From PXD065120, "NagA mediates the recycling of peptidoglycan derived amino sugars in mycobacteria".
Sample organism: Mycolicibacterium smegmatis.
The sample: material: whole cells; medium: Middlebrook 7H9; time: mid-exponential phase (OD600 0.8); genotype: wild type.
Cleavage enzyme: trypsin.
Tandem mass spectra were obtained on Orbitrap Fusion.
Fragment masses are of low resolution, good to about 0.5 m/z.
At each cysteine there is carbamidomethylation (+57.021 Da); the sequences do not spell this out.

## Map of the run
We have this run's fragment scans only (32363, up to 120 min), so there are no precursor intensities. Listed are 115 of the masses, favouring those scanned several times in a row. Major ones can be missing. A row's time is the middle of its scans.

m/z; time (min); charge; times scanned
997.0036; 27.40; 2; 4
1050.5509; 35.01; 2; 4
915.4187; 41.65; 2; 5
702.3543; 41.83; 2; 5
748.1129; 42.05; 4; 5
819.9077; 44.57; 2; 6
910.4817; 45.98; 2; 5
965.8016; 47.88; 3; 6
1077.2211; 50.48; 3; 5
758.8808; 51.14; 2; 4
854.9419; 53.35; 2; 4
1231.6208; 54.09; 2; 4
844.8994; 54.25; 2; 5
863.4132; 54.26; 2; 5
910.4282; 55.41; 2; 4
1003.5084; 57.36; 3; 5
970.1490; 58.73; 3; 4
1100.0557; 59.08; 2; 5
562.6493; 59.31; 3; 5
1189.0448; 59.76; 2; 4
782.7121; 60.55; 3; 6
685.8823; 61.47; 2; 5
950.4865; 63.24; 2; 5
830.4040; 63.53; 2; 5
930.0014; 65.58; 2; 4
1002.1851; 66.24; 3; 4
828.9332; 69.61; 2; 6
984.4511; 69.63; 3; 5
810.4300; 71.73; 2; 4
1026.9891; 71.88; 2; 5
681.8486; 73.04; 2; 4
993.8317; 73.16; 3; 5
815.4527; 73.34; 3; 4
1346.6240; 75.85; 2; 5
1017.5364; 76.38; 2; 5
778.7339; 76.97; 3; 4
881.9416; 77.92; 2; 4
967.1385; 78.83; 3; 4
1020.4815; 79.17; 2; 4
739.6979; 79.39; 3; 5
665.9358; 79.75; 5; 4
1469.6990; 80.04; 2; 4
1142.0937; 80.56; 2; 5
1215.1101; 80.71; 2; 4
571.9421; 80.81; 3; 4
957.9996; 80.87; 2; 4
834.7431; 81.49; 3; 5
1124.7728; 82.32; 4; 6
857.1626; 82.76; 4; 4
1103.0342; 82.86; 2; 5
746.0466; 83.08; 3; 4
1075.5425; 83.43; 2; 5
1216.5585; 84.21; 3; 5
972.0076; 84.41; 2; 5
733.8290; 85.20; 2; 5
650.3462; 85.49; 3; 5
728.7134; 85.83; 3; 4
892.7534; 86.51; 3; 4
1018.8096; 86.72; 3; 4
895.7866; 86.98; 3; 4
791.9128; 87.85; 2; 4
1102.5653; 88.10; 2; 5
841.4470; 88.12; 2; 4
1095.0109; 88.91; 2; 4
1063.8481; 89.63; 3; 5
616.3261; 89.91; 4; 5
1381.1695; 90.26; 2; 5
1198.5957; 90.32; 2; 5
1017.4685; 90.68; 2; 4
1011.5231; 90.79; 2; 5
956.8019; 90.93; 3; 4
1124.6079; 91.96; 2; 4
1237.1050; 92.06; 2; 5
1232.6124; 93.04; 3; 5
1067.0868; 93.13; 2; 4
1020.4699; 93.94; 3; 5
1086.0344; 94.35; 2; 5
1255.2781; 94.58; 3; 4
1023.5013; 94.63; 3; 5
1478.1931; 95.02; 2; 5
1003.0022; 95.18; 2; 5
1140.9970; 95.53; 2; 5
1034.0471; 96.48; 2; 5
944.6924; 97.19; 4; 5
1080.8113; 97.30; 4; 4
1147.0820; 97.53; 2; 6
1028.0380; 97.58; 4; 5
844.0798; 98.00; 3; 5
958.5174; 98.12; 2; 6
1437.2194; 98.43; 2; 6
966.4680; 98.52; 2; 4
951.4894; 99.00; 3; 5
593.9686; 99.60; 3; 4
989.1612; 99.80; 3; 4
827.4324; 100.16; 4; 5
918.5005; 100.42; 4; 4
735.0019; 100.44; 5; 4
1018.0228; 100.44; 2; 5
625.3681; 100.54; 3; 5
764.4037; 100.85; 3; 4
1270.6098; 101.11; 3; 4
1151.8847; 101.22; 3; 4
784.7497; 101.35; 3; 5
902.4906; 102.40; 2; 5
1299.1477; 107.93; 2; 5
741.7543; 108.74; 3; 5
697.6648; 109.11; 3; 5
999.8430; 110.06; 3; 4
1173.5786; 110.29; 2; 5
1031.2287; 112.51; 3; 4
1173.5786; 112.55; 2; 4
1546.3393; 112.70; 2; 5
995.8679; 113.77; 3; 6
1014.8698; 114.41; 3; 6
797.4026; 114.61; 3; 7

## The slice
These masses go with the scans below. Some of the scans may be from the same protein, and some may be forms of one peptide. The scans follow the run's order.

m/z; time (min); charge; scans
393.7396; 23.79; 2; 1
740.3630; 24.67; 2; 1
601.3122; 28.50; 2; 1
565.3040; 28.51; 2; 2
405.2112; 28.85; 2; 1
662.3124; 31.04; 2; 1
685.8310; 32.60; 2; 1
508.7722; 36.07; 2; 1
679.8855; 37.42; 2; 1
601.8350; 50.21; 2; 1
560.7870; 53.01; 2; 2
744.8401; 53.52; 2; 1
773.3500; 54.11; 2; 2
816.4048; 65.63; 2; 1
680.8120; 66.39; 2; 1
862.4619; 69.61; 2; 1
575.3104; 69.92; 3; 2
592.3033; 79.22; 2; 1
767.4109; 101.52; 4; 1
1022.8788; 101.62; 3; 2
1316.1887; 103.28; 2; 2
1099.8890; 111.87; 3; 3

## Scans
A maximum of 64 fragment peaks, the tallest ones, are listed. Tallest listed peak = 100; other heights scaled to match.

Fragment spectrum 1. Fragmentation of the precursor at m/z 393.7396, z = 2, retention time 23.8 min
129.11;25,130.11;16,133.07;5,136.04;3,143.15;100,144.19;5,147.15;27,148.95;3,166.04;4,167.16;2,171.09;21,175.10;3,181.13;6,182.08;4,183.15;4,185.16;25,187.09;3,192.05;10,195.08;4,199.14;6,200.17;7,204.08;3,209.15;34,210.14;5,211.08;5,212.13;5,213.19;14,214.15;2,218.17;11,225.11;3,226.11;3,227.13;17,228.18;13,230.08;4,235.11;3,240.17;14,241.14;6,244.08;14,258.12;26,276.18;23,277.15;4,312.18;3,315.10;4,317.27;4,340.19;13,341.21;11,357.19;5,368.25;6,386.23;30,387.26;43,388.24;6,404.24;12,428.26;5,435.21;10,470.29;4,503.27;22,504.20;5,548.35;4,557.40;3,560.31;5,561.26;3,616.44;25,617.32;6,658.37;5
Interpretation: AVLVQEK
Certainty: 98%
Fragment ions:
  143.15 a2
  387.26 y3-17
  386.23 y3-18
  147.15 y1
  258.12 y2-18
  616.44 y5
  129.11 y1-18
  276.18 y2
  503.27 y4
  171.09 b2
  404.24 y3
  388.24 y3-17 13C
  617.32 y5 13C
  504.20 y4 13C

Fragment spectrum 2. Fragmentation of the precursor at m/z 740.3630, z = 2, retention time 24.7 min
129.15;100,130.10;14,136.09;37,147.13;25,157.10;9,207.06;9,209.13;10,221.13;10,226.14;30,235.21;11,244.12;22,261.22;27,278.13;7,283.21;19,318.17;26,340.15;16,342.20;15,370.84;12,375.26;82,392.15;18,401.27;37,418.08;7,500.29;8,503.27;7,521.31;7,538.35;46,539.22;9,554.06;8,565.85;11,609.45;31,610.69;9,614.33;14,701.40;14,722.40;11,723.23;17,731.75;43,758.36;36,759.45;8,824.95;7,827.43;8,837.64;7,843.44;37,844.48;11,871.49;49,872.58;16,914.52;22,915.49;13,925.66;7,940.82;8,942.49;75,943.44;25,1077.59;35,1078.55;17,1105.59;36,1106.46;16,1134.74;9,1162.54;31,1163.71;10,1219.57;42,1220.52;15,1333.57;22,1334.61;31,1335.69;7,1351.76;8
Interpretation: REDVNSGLAYGGNK
Certainty: 99%
Fragment ions:
  129.15 a1 or y1-18
  375.26 y4
  942.49 b9
  871.49 b8
  538.35 y5
  731.75 p-18^2
  1219.57 b12
  401.27 b3
  136.09 imm. Y
  1105.59 b10
  758.36 b7
  1162.54 b11
  609.45 y6
  261.22 y2
  318.17 y3
  147.13 y1
  943.44 b9 13C
  244.12 y2-17
  914.52 a9
  1333.57 b13
  872.58 b8 13C
  1106.46 b10 13C
  1220.52 b12 13C
  614.33 b5
  701.40 b6
  722.40 y7
  1163.71 b11 13C
  539.22 y5 13C
  500.29 b4
  759.45 b7 13C
  521.31 y5-17
  925.66 b9-17

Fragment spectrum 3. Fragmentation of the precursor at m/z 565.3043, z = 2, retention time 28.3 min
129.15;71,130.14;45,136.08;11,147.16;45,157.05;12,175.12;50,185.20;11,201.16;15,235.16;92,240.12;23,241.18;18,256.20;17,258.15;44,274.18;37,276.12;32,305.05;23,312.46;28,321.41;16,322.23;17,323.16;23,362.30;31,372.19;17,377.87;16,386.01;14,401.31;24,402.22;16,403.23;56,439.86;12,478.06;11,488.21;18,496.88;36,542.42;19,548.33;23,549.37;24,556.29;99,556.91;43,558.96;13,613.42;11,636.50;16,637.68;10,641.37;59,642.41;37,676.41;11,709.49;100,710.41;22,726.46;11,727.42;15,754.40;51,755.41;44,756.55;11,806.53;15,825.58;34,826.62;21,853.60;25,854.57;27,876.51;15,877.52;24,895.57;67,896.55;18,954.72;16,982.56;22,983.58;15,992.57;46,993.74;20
Interpretation: HPWGQVHLR
Certainty: 95%
Fragment ions:
  709.49 y6
  556.29 p-18^2
  235.16 b2
  895.57 y7
  403.23 b3-18
  175.12 y1
  992.57 y8
  496.88 y8^2
  710.41 y6 13C
  993.74 y8 13C
  896.55 y7 13C
  157.05 y1-18

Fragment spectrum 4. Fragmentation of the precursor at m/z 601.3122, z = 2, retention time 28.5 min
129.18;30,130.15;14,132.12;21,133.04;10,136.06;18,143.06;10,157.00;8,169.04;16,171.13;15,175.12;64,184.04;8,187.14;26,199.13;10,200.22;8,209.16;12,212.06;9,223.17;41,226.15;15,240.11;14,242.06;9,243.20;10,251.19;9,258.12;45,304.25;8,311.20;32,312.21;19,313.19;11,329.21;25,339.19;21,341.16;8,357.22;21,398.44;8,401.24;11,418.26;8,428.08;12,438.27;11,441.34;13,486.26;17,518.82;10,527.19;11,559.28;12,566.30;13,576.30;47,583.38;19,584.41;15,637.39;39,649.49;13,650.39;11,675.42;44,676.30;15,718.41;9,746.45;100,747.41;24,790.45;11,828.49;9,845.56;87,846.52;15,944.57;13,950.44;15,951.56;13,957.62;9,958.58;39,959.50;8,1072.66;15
Interpretation: EGAVVAVGTNER
Certainty: 99%
Fragment ions:
  746.45 y7
  845.56 y8
  175.12 y1
  576.30 y5
  258.12 b3
  675.42 y6
  187.14 b2
  329.21 a4
  747.41 y7 13C
  357.22 b4
  339.19 b4-18
  169.04 b2-18
  676.30 y6 13C
  846.52 y8 13C
  1072.66 y11
  240.11 b3-18
  944.57 y9
  559.28 y5-17
  401.24 y3-17
  438.27 b5-18
  527.19 b6
  828.49 y8-17
  418.26 y3
  304.25 y2

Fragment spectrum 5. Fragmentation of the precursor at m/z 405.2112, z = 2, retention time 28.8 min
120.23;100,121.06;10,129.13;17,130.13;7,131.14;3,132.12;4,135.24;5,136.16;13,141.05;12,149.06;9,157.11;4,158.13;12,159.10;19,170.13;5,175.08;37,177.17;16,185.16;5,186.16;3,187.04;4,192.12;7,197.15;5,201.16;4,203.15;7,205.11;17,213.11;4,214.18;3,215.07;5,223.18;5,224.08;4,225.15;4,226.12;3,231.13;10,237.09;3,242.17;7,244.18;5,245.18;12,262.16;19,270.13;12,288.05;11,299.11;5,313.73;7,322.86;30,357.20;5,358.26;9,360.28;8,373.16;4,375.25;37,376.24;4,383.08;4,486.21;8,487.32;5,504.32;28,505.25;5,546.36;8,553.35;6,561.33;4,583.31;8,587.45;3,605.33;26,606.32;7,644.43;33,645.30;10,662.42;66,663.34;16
Interpretation: FGTELSR
Certainty: 99%
Fragment ions:
  662.42 y6
  175.08 y1
  375.25 y3
  322.86 y6-18^2
  504.32 y4
  605.33 y5
  262.16 y2
  205.11 b2
  177.17 a2
  663.34 y6 13C
  245.18 y2-17
  158.13 y1-17
  288.05 b3-18
  358.26 y3-17
  606.32 y5 13C
  505.25 y4 13C
  357.20 y3-18
  376.24 y3 13C
  157.11 y1-18
  187.04 b2-18

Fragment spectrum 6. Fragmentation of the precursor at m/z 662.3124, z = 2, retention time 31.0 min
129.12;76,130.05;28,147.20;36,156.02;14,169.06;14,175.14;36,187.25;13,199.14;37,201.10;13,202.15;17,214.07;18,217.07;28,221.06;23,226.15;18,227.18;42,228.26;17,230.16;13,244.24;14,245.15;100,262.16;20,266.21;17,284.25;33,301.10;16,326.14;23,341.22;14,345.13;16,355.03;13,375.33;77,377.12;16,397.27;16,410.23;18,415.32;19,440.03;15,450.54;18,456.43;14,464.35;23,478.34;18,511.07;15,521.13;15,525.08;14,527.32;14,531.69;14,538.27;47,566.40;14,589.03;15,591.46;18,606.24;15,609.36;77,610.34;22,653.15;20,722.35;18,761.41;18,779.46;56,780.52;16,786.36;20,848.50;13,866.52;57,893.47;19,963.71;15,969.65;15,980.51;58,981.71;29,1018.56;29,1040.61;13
Against scan 2, the neutral mass is about 156.10 Da lighter. The peaks in common include scan 2's y1, y4, y5, y6 and y7. Shifted by that mass: that scan's b3 to 245.15 (b2 here), b9 to 786.36 (b8 here).
Interpretation: EDVNSGLAYGGNK
Certainty: 99%
Fragment ions:
  245.15 b2
  609.36 y6
  375.33 y4
  129.12 y1-18
  980.51 y10
  866.52 y9
  779.46 y8
  538.27 y5
  227.18 b2-18
  147.20 y1
  217.07 a2
  326.14 b3-18
  610.34 y6 13C
  786.36 b8
  722.35 y7
  780.52 y8 13C
  527.32 b5-18
  848.50 y9-18

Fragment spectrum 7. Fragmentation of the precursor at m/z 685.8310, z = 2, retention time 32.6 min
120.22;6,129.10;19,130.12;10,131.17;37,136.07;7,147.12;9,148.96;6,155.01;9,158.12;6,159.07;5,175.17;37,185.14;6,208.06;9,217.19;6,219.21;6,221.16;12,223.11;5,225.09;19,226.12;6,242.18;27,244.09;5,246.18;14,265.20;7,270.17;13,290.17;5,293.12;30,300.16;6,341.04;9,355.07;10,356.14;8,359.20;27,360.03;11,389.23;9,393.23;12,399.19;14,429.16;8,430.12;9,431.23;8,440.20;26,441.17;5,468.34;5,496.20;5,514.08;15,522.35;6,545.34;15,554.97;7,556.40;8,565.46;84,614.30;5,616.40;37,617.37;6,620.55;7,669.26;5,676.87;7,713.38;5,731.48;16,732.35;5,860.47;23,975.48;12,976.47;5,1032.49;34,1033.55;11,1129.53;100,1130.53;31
Interpretation: LQPGDEDAGVVDR
Certainty: 99%
Fragment ions:
  1129.53 y11
  565.46 y11^2
  616.40 y6
  175.17 y1
  1032.49 y10
  1130.53 y11 13C
  242.18 b2
  860.47 y8
  225.09 b2-17
  731.48 y7
  545.34 y5
  975.48 y9
  1033.55 y10 13C
  389.23 y3
  556.40 y11-18^2
  676.87 p-18^2
  617.37 y6 13C
  158.12 y1-17
  290.17 y2
  976.47 y9 13C
  732.35 y7 13C
  713.38 y7-18

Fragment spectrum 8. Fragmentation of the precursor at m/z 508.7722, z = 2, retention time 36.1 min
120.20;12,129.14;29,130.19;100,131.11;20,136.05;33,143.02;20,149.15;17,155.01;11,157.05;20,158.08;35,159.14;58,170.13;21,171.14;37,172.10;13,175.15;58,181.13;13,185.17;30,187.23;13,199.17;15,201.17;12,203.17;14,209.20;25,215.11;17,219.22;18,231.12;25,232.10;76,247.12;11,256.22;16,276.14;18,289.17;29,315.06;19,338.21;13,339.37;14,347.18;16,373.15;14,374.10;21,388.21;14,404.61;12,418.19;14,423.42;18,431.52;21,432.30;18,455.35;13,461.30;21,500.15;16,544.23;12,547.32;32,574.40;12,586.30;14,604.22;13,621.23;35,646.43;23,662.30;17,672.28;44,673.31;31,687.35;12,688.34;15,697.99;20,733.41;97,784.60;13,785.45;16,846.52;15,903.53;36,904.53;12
Interpretation: LGLSVEENR
Certainty: 99%
Fragment ions:
  733.41 y6
  175.15 y1
  171.14 b2
  903.53 y8
  547.32 y4
  289.17 y2
  646.43 y5
  256.22 a3
  846.52 y7
  418.19 y3
  904.53 y8 13C

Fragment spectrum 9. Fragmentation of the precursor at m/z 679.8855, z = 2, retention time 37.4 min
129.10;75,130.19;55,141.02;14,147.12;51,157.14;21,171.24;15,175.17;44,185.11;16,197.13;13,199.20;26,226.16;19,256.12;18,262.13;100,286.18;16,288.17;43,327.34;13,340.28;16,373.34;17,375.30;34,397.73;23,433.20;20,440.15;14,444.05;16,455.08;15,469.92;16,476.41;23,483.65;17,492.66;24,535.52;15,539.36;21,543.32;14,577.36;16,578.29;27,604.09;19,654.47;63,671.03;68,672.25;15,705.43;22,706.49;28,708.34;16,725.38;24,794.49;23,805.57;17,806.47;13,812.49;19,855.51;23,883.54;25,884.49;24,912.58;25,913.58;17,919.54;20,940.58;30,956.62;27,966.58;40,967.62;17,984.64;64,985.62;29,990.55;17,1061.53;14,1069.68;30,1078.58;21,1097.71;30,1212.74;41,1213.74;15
Interpretation: RVIGIDASATIDK
Certainty: 99%
Fragment ions:
  262.13 y2
  129.10 a1 or y1-18
  671.03 p-18^2
  984.64 b10
  654.47 b6
  147.12 y1
  1212.74 b12
  966.58 b10-18
  375.30 y3
  1097.71 b11
  985.62 b10 13C
  956.62 a10
  883.54 b9
  725.38 b7
  794.49 b8-18
  476.41 y4
  705.43 y7
  539.36 b5
  812.49 b8
  256.12 b2
  990.55 y10
  1213.74 b12 13C

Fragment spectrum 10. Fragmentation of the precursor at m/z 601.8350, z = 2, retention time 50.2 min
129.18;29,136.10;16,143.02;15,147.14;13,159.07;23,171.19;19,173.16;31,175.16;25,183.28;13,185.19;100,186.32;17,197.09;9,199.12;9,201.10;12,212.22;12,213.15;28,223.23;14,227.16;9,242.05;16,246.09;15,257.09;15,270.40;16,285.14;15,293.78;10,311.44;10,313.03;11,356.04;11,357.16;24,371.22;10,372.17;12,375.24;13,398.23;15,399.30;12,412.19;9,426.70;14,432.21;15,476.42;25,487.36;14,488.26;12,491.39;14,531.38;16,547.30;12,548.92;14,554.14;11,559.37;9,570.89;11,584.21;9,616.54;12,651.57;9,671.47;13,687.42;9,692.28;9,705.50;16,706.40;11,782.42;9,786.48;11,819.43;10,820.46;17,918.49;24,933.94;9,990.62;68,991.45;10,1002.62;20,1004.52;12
Compared with scan 9, the neutral mass is about 156.10 Da lighter. Recurring here: scan 9's y1, y3, y4, y7 and y10.
Interpretation: VIGIDASATIDK
Certainty: 99%
Fragment ions:
  185.19 a2
  990.62 y10
  129.18 y1-18
  213.15 b2
  476.42 y4
  820.46 y8
  705.50 y7
  270.40 b3
  375.24 y3
  147.14 y1
  547.30 y5
  991.45 y10 13C

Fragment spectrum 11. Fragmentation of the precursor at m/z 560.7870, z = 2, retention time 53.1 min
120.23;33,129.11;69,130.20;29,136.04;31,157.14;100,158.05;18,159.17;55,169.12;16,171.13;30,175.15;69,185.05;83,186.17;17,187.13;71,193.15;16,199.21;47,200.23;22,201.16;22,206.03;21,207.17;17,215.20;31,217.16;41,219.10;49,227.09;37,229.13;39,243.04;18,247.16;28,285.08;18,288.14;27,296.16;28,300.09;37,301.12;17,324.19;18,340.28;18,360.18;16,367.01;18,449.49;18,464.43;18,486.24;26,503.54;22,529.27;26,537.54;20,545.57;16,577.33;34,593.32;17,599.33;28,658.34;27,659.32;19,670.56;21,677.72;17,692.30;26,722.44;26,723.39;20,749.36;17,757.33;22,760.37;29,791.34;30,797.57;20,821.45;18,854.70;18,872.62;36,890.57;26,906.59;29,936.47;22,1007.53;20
Interpretation: LTDVDLSAMR
Certainty: 99%
Fragment ions:
  157.14 y1-18
  187.13 a2
  175.15 y1
  577.33 y5
  215.20 b2
  791.34 y7
  906.59 y8
  288.14 y2-18
  692.30 y6
  1007.53 y9
  360.18 y3-17

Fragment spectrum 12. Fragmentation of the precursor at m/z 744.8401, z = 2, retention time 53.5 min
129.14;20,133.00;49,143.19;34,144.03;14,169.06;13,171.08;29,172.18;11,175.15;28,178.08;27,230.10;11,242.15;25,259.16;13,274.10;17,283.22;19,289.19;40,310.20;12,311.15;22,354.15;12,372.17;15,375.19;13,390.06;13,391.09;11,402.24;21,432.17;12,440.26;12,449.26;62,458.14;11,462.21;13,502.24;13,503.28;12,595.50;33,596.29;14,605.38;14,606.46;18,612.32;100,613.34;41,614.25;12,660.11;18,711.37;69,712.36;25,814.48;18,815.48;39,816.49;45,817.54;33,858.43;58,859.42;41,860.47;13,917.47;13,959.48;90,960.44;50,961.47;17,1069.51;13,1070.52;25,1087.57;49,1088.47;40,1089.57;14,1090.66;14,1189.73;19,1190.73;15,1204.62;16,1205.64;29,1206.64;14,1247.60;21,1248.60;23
Interpretation: ADPDQWADSTLNR
Certainty: 65%
Could also be: other (35%)
Fragment ions:
  1087.57 b10
  289.19 y2
  1088.47 b10 13C
  1205.64 y10
  175.15 y1
  1070.52 b10-17
  402.24 y3
  1206.64 y10 13C
  1069.51 b10-18
  169.06 b2-18

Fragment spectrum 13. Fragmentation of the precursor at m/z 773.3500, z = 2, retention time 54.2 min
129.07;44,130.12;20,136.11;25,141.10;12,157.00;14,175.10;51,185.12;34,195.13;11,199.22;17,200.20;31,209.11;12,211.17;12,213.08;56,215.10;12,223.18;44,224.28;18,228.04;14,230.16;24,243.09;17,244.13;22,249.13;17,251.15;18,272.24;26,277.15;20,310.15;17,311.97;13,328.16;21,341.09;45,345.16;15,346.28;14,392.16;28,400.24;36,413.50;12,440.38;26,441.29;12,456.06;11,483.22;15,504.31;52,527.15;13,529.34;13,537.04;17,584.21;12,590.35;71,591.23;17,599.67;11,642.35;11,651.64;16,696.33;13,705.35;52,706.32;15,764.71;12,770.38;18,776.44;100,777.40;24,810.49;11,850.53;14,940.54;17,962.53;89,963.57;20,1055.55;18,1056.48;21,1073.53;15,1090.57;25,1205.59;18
Interpretation: GADPDQWADSTLNR
Certainty: 99%
Fragment ions:
  776.44 y7
  962.53 y8
  590.35 y5
  705.35 y6
  175.10 y1
  341.09 b4
  129.07 b2
  1090.57 y9
  777.40 y7 13C
  244.13 b3
  963.57 y8 13C
  770.38 b7
  1205.59 y10
  591.23 y5 13C
  706.32 y6 13C
  1073.53 y9-17
  584.21 b6
  456.06 b5

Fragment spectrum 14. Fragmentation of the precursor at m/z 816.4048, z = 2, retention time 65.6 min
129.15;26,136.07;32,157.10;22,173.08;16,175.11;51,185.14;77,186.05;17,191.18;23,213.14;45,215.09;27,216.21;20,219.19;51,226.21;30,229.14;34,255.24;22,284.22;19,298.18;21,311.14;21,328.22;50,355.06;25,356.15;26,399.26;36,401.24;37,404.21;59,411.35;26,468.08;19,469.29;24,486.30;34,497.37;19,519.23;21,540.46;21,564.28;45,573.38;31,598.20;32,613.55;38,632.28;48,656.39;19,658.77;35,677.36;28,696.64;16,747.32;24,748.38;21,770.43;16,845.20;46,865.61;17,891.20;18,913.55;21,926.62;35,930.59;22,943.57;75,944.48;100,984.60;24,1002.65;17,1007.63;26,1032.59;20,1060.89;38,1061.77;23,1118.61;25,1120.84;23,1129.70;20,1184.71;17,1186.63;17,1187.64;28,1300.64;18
Interpretation: FALNGGEPVDIDGTAR
Certainty: 99%
Fragment ions:
  943.57 y9
  404.21 y4
  219.19 b2
  175.11 y1
  632.28 y6
  229.14 y2-17
  486.30 b5-17
  747.32 y7
  191.18 a2
  157.10 y1-18
  519.23 y5
  1300.64 y13
  1186.63 y12

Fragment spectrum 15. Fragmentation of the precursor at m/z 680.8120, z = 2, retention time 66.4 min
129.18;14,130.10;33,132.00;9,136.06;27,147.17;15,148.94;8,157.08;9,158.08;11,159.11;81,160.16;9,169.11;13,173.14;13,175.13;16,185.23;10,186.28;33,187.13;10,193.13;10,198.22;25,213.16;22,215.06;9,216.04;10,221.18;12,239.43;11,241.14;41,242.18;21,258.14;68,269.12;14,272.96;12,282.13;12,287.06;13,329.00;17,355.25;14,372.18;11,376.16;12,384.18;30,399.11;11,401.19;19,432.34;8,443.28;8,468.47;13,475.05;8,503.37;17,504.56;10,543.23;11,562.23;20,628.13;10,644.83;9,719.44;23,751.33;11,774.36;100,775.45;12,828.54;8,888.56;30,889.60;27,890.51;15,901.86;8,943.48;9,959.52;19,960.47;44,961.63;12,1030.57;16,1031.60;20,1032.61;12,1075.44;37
Interpretation: WVDWPDSVNDK
Certainty: 99%
Fragment ions:
  774.36 y7
  258.14 a2
  960.47 y8
  1075.44 y9
  130.10 y1-17
  562.23 y5
  401.19 b3
  147.17 y1
  129.18 y1-18
  775.45 y7 13C
  376.16 y3
  961.63 y8 13C

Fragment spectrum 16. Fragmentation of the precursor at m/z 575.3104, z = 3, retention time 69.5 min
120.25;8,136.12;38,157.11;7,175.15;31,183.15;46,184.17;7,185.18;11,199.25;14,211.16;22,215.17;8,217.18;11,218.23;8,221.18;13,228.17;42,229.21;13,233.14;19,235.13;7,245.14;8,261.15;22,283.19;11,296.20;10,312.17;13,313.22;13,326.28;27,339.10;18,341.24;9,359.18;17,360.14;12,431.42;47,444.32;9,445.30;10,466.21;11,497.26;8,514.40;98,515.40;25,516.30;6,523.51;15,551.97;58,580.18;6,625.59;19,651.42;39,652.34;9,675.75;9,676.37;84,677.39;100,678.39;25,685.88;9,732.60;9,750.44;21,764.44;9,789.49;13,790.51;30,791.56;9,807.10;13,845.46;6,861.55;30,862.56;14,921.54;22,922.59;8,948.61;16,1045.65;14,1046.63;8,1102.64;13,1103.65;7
Interpretation: YPLTFGPSPIHPLER
Certainty: 99%
Fragment ions:
  514.40 y4
  551.97 y10^2
  431.42 y7^2
  651.42 y5
  136.12 imm. Y
  175.15 y1
  861.55 y7
  326.28 y5^2
  515.40 y4 13C
  261.15 b2
  233.14 a2
  625.59 y11^2
  948.61 y8
  523.51 y9^2
  862.56 y7 13C
  1045.65 y9
  1102.64 y10
  764.44 y6
  652.34 y5 13C
  732.60 y13^2
  1046.63 y9 13C
  120.25 imm. F
  497.26 y4-17
  157.11 y1-18
  1103.65 y10 13C
  845.46 b8-18

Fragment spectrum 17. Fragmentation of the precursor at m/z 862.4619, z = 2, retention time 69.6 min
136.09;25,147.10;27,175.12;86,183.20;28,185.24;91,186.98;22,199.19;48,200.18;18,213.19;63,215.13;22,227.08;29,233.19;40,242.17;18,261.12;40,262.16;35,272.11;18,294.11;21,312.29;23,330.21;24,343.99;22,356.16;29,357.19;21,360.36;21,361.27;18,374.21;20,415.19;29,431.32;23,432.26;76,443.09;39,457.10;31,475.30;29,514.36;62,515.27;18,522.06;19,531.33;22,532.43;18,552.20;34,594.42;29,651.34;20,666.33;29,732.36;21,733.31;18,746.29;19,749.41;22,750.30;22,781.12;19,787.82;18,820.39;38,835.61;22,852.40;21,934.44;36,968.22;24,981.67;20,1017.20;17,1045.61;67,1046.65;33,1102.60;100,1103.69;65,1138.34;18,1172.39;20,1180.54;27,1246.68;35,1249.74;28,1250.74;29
The same neutral mass as scan 16, at another charge and at about the same time. Recurring here: that scan's y1, y4, y5, y7^2, y9, y10, y10^2 and y13^2.
Interpretation: YPLTFGPSPIHPLER
Certainty: 99%
Fragment ions:
  1102.60 y10
  175.12 y1
  1045.61 y9
  1103.69 y10 13C
  514.36 y4
  233.19 a2
  261.12 b2
  552.20 y10^2
  1046.65 y9 13C
  594.42 a5
  356.16 b3-18
  475.30 b4
  1249.74 y11
  431.32 y7^2
  732.36 y13^2
  374.21 b3
  651.34 y5
  781.12 y14^2
  515.27 y4 13C

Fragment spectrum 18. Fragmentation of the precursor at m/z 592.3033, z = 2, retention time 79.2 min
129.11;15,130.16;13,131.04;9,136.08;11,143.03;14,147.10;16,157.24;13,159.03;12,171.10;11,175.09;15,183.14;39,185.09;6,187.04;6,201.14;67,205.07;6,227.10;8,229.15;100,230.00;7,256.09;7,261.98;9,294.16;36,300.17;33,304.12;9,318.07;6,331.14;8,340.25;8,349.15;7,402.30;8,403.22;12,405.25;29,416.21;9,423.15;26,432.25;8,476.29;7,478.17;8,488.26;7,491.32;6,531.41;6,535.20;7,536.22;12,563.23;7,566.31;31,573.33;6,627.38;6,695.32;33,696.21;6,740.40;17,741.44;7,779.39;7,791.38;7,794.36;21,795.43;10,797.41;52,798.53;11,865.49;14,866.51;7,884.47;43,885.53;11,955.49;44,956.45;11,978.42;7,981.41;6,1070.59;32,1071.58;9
Interpretation: LDASGFGIEFK
Certainty: 99%
Fragment ions:
  229.15 b2
  201.14 a2
  797.41 y7
  955.49 y9
  884.47 y8
  294.16 y2
  300.17 b3
  1070.59 y10
  405.25 y3-18
  423.15 y3
  740.40 y6
  147.10 y1
  129.11 y1-18
  536.22 y4
  798.53 y7 13C
  885.53 y8 13C
  956.45 y9 13C
  416.21 a5
  1071.58 y10 13C
  478.17 y9^2
  779.39 y7-18
  741.44 y6 13C
  563.23 a6
  573.33 b6-18

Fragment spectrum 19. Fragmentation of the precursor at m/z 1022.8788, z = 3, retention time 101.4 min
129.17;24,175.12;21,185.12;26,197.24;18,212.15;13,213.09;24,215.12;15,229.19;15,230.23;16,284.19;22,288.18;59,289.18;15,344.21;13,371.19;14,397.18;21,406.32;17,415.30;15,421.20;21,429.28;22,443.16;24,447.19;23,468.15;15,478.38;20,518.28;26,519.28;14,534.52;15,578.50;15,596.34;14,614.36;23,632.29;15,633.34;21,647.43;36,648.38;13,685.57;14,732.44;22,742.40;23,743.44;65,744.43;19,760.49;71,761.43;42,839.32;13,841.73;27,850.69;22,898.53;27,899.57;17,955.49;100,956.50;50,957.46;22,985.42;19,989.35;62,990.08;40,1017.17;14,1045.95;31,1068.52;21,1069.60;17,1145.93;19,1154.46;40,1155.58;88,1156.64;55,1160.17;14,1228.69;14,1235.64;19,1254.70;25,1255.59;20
Interpretation: KLEYLIPDALAQGADTLVSIGGVQSNHTR
Certainty: 99%
Fragment ions:
  955.49 y9
  1155.58 y11
  760.49 b6
  743.44 b6-17
  956.50 y9 13C
  761.43 b6 13C
  1154.46 y23^2
  647.43 b5
  898.53 y8
  1254.70 y12
  614.36 y5
  742.40 y6
  429.28 b7^2
  850.69 b16^2
  175.12 y1
  1068.52 y10
  478.38 y9^2
  1255.59 y12 13C
  744.43 b6-17 13C
  899.57 y8 13C
  1069.60 y10 13C
  578.50 y11^2
  371.19 b3
  596.34 y5-18
  1017.17 p-18^3
  648.38 b5 13C

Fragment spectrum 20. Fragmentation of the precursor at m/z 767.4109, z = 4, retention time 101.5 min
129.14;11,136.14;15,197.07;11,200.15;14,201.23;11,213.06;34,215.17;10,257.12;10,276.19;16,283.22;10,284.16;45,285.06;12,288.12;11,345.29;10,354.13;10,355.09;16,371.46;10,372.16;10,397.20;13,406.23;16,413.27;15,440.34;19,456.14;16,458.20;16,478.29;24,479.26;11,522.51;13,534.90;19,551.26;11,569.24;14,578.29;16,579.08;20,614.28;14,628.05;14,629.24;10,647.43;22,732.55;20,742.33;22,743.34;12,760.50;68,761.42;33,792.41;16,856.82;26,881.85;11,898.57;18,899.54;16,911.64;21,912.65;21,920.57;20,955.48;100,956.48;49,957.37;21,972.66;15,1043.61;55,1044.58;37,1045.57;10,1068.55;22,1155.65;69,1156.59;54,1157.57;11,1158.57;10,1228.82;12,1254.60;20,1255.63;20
The same neutral mass as scan 19, in a different charge state and at about the same time. The peaks in common include that scan's b6, y5, y6, y9, y10, y11, y11^2 and y12.
Interpretation: KLEYLIPDALAQGADTLVSIGGVQSNHTR
Certainty: 99%
Fragment ions:
  955.48 y9
  1155.65 y11
  760.50 b6
  1043.61 b9
  956.48 y9 13C
  1044.58 b9 13C
  761.42 b6 13C
  742.33 y6
  1068.55 y10
  647.43 b5
  911.64 y18-18^2
  579.08 b10^2
  920.57 y18^2
  1254.60 y12
  534.90 y10^2
  276.19 y2
  578.29 y11^2
  792.41 y15^2
  972.66 b8
  413.27 y3
  136.14 imm. Y
  614.28 y5
  628.05 y12^2
  522.51 b9^2
  743.34 y6 13C

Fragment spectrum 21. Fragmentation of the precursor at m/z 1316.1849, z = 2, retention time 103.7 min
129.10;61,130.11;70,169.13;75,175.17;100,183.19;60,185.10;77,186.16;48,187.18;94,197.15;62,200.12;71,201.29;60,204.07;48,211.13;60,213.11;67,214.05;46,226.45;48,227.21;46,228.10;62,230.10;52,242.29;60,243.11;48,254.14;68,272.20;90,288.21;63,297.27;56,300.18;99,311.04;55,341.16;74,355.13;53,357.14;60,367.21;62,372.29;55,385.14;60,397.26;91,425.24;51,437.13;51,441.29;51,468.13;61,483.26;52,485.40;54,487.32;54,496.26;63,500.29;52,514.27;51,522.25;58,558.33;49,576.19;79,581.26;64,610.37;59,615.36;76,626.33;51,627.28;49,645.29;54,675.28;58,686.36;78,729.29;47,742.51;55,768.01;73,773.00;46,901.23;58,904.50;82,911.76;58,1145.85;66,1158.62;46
Interpretation: STTLELGAPLGEFAVLQGTAGSTGTPR
Certainty: 90%
Fragment ions:
  175.17 y1
  272.20 y2
  904.50 y10
  675.28 y7
  645.29 b6

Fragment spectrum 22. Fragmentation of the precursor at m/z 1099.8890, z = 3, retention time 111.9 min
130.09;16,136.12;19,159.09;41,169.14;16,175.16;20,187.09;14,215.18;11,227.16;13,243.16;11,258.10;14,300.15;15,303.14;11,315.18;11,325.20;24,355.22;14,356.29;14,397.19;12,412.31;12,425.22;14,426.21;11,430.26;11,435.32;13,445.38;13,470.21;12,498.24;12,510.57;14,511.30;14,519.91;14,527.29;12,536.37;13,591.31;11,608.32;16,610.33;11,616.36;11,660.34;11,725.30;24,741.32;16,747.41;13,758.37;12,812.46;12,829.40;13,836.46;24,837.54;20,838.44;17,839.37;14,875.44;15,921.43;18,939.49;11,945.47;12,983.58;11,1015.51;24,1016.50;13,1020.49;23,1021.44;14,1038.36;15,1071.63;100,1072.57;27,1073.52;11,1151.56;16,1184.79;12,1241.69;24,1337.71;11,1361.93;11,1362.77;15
Interpretation: DLHDDEITVLEGWAGELYGIPVQSTIDAIK
Certainty: 90%
Fragment ions:
  1071.63 y10
  159.09 imm. W
  1072.57 y10 13C
  725.30 b6
  1241.69 y12
  136.12 imm. Y
  921.43 b8-18
  1151.56 b10
  130.09 y1-17
  875.44 y8
  1038.36 b9
  519.91 b9^2
  536.37 y10^2
  747.41 y7
  470.21 b8^2
  1184.79 y11
  660.34 y6
  939.49 b8
  1337.71 b12
  243.16 y2-17

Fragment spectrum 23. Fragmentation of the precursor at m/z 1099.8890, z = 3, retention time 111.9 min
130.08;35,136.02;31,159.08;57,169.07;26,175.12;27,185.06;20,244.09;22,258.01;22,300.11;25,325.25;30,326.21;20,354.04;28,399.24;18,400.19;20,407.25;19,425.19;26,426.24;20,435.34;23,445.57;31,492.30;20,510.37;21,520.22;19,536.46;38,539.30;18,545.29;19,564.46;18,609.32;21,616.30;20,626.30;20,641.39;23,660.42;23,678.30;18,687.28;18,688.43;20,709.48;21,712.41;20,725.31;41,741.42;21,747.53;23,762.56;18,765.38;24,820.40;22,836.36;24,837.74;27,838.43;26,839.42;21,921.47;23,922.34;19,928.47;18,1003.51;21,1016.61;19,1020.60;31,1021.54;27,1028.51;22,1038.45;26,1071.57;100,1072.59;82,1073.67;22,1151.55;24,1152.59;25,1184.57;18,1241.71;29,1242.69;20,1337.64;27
Same precursor as scan 22 and at about the same time. Shared peaks include that scan's b10, b12, y6, y7, y10, y10^2, y11 and y12.
Interpretation: DLHDDEITVLEGWAGELYGIPVQSTIDAIK
Certainty: 90%
Fragment ions:
  1071.57 y10
  1072.59 y10 13C
  159.08 imm. W
  725.31 b6
  536.46 y10^2
  130.08 y1-17
  136.02 imm. Y
  1241.71 y12
  1337.64 b12
  1038.45 b9
  838.43 b7
  1151.55 b10
  921.47 b8-18
  660.42 y6
  747.53 y7
  820.40 b7-18
  1242.69 y12 13C
  1184.57 y11
  762.56 b13^2

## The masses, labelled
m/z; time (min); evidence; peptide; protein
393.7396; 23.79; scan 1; AVLVQEK; 1-aminocyclopropane-1-carboxylate deaminase (A0R710)
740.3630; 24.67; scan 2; REDVNSGLAYGGNK; 1-aminocyclopropane-1-carboxylate deaminase (A0R710)
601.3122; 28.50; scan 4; EGAVVAVGTNER; mbtM
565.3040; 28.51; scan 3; HPWGQVHLR; mbtM
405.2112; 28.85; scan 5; FGTELSR; mbtM
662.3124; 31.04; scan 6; EDVNSGLAYGGNK; 1-aminocyclopropane-1-carboxylate deaminase (A0R710)
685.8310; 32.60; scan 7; LQPGDEDAGVVDR; mbtM
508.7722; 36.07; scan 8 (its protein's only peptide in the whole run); LGLSVEENR; Membrane protein insertase YidC (A0R7J7) (rests on one peptide)
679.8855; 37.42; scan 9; RVIGIDASATIDK; 1-aminocyclopropane-1-carboxylate deaminase (A0R710)
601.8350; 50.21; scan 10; VIGIDASATIDK; 1-aminocyclopropane-1-carboxylate deaminase (A0R710)
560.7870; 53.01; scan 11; LTDVDLSAMR; mbtM
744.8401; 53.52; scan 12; ADPDQWADSTLNR (uncertain); mbtM, if the peptide is right
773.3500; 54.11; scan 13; GADPDQWADSTLNR; mbtM
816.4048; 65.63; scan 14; FALNGGEPVDIDGTAR; mbtM
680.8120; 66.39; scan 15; WVDWPDSVNDK; 1-aminocyclopropane-1-carboxylate deaminase (A0R710)
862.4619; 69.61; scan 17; YPLTFGPSPIHPLER; 1-aminocyclopropane-1-carboxylate deaminase (A0R710)
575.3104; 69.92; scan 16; YPLTFGPSPIHPLER; 1-aminocyclopropane-1-carboxylate deaminase (A0R710)
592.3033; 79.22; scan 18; LDASGFGIEFK; 1-aminocyclopropane-1-carboxylate deaminase (A0R710)
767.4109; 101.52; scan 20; KLEYLIPDALAQGADTLVSIGGVQSNHTR; 1-aminocyclopropane-1-carboxylate deaminase (A0R710)
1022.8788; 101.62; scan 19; KLEYLIPDALAQGADTLVSIGGVQSNHTR; 1-aminocyclopropane-1-carboxylate deaminase (A0R710)
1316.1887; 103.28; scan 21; STTLELGAPLGEFAVLQGTAGSTGTPR; mbtM
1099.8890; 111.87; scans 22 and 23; DLHDDEITVLEGWAGELYGIPVQSTIDAIK; 1-aminocyclopropane-1-carboxylate deaminase (A0R710)

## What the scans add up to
- Scans 1, 2, 6, 9, 10, 15, 16, 17, 18, 19, 20, 22 and 23: 10 peptides of 1-aminocyclopropane-1-carboxylate deaminase (MSMEG_6740, A0R710). These scans cover residues 9-23, 37-50, 53-81, 94-111, 127-137, 217-229 and 250-279 of its 334 residues.
- Scans 3, 4, 5, 7, 11, 13, 14 and 21: 8 peptides of Medium/long-chain-fatty-acid--[acyl-carrier-protein] ligase MbtM (mbtM, A0QUA1). These scans cover residues 32-40, 89-102, 142-168, 265-297, 359-371 and 446-457 of its 526 residues. Scan 12 may belong here too.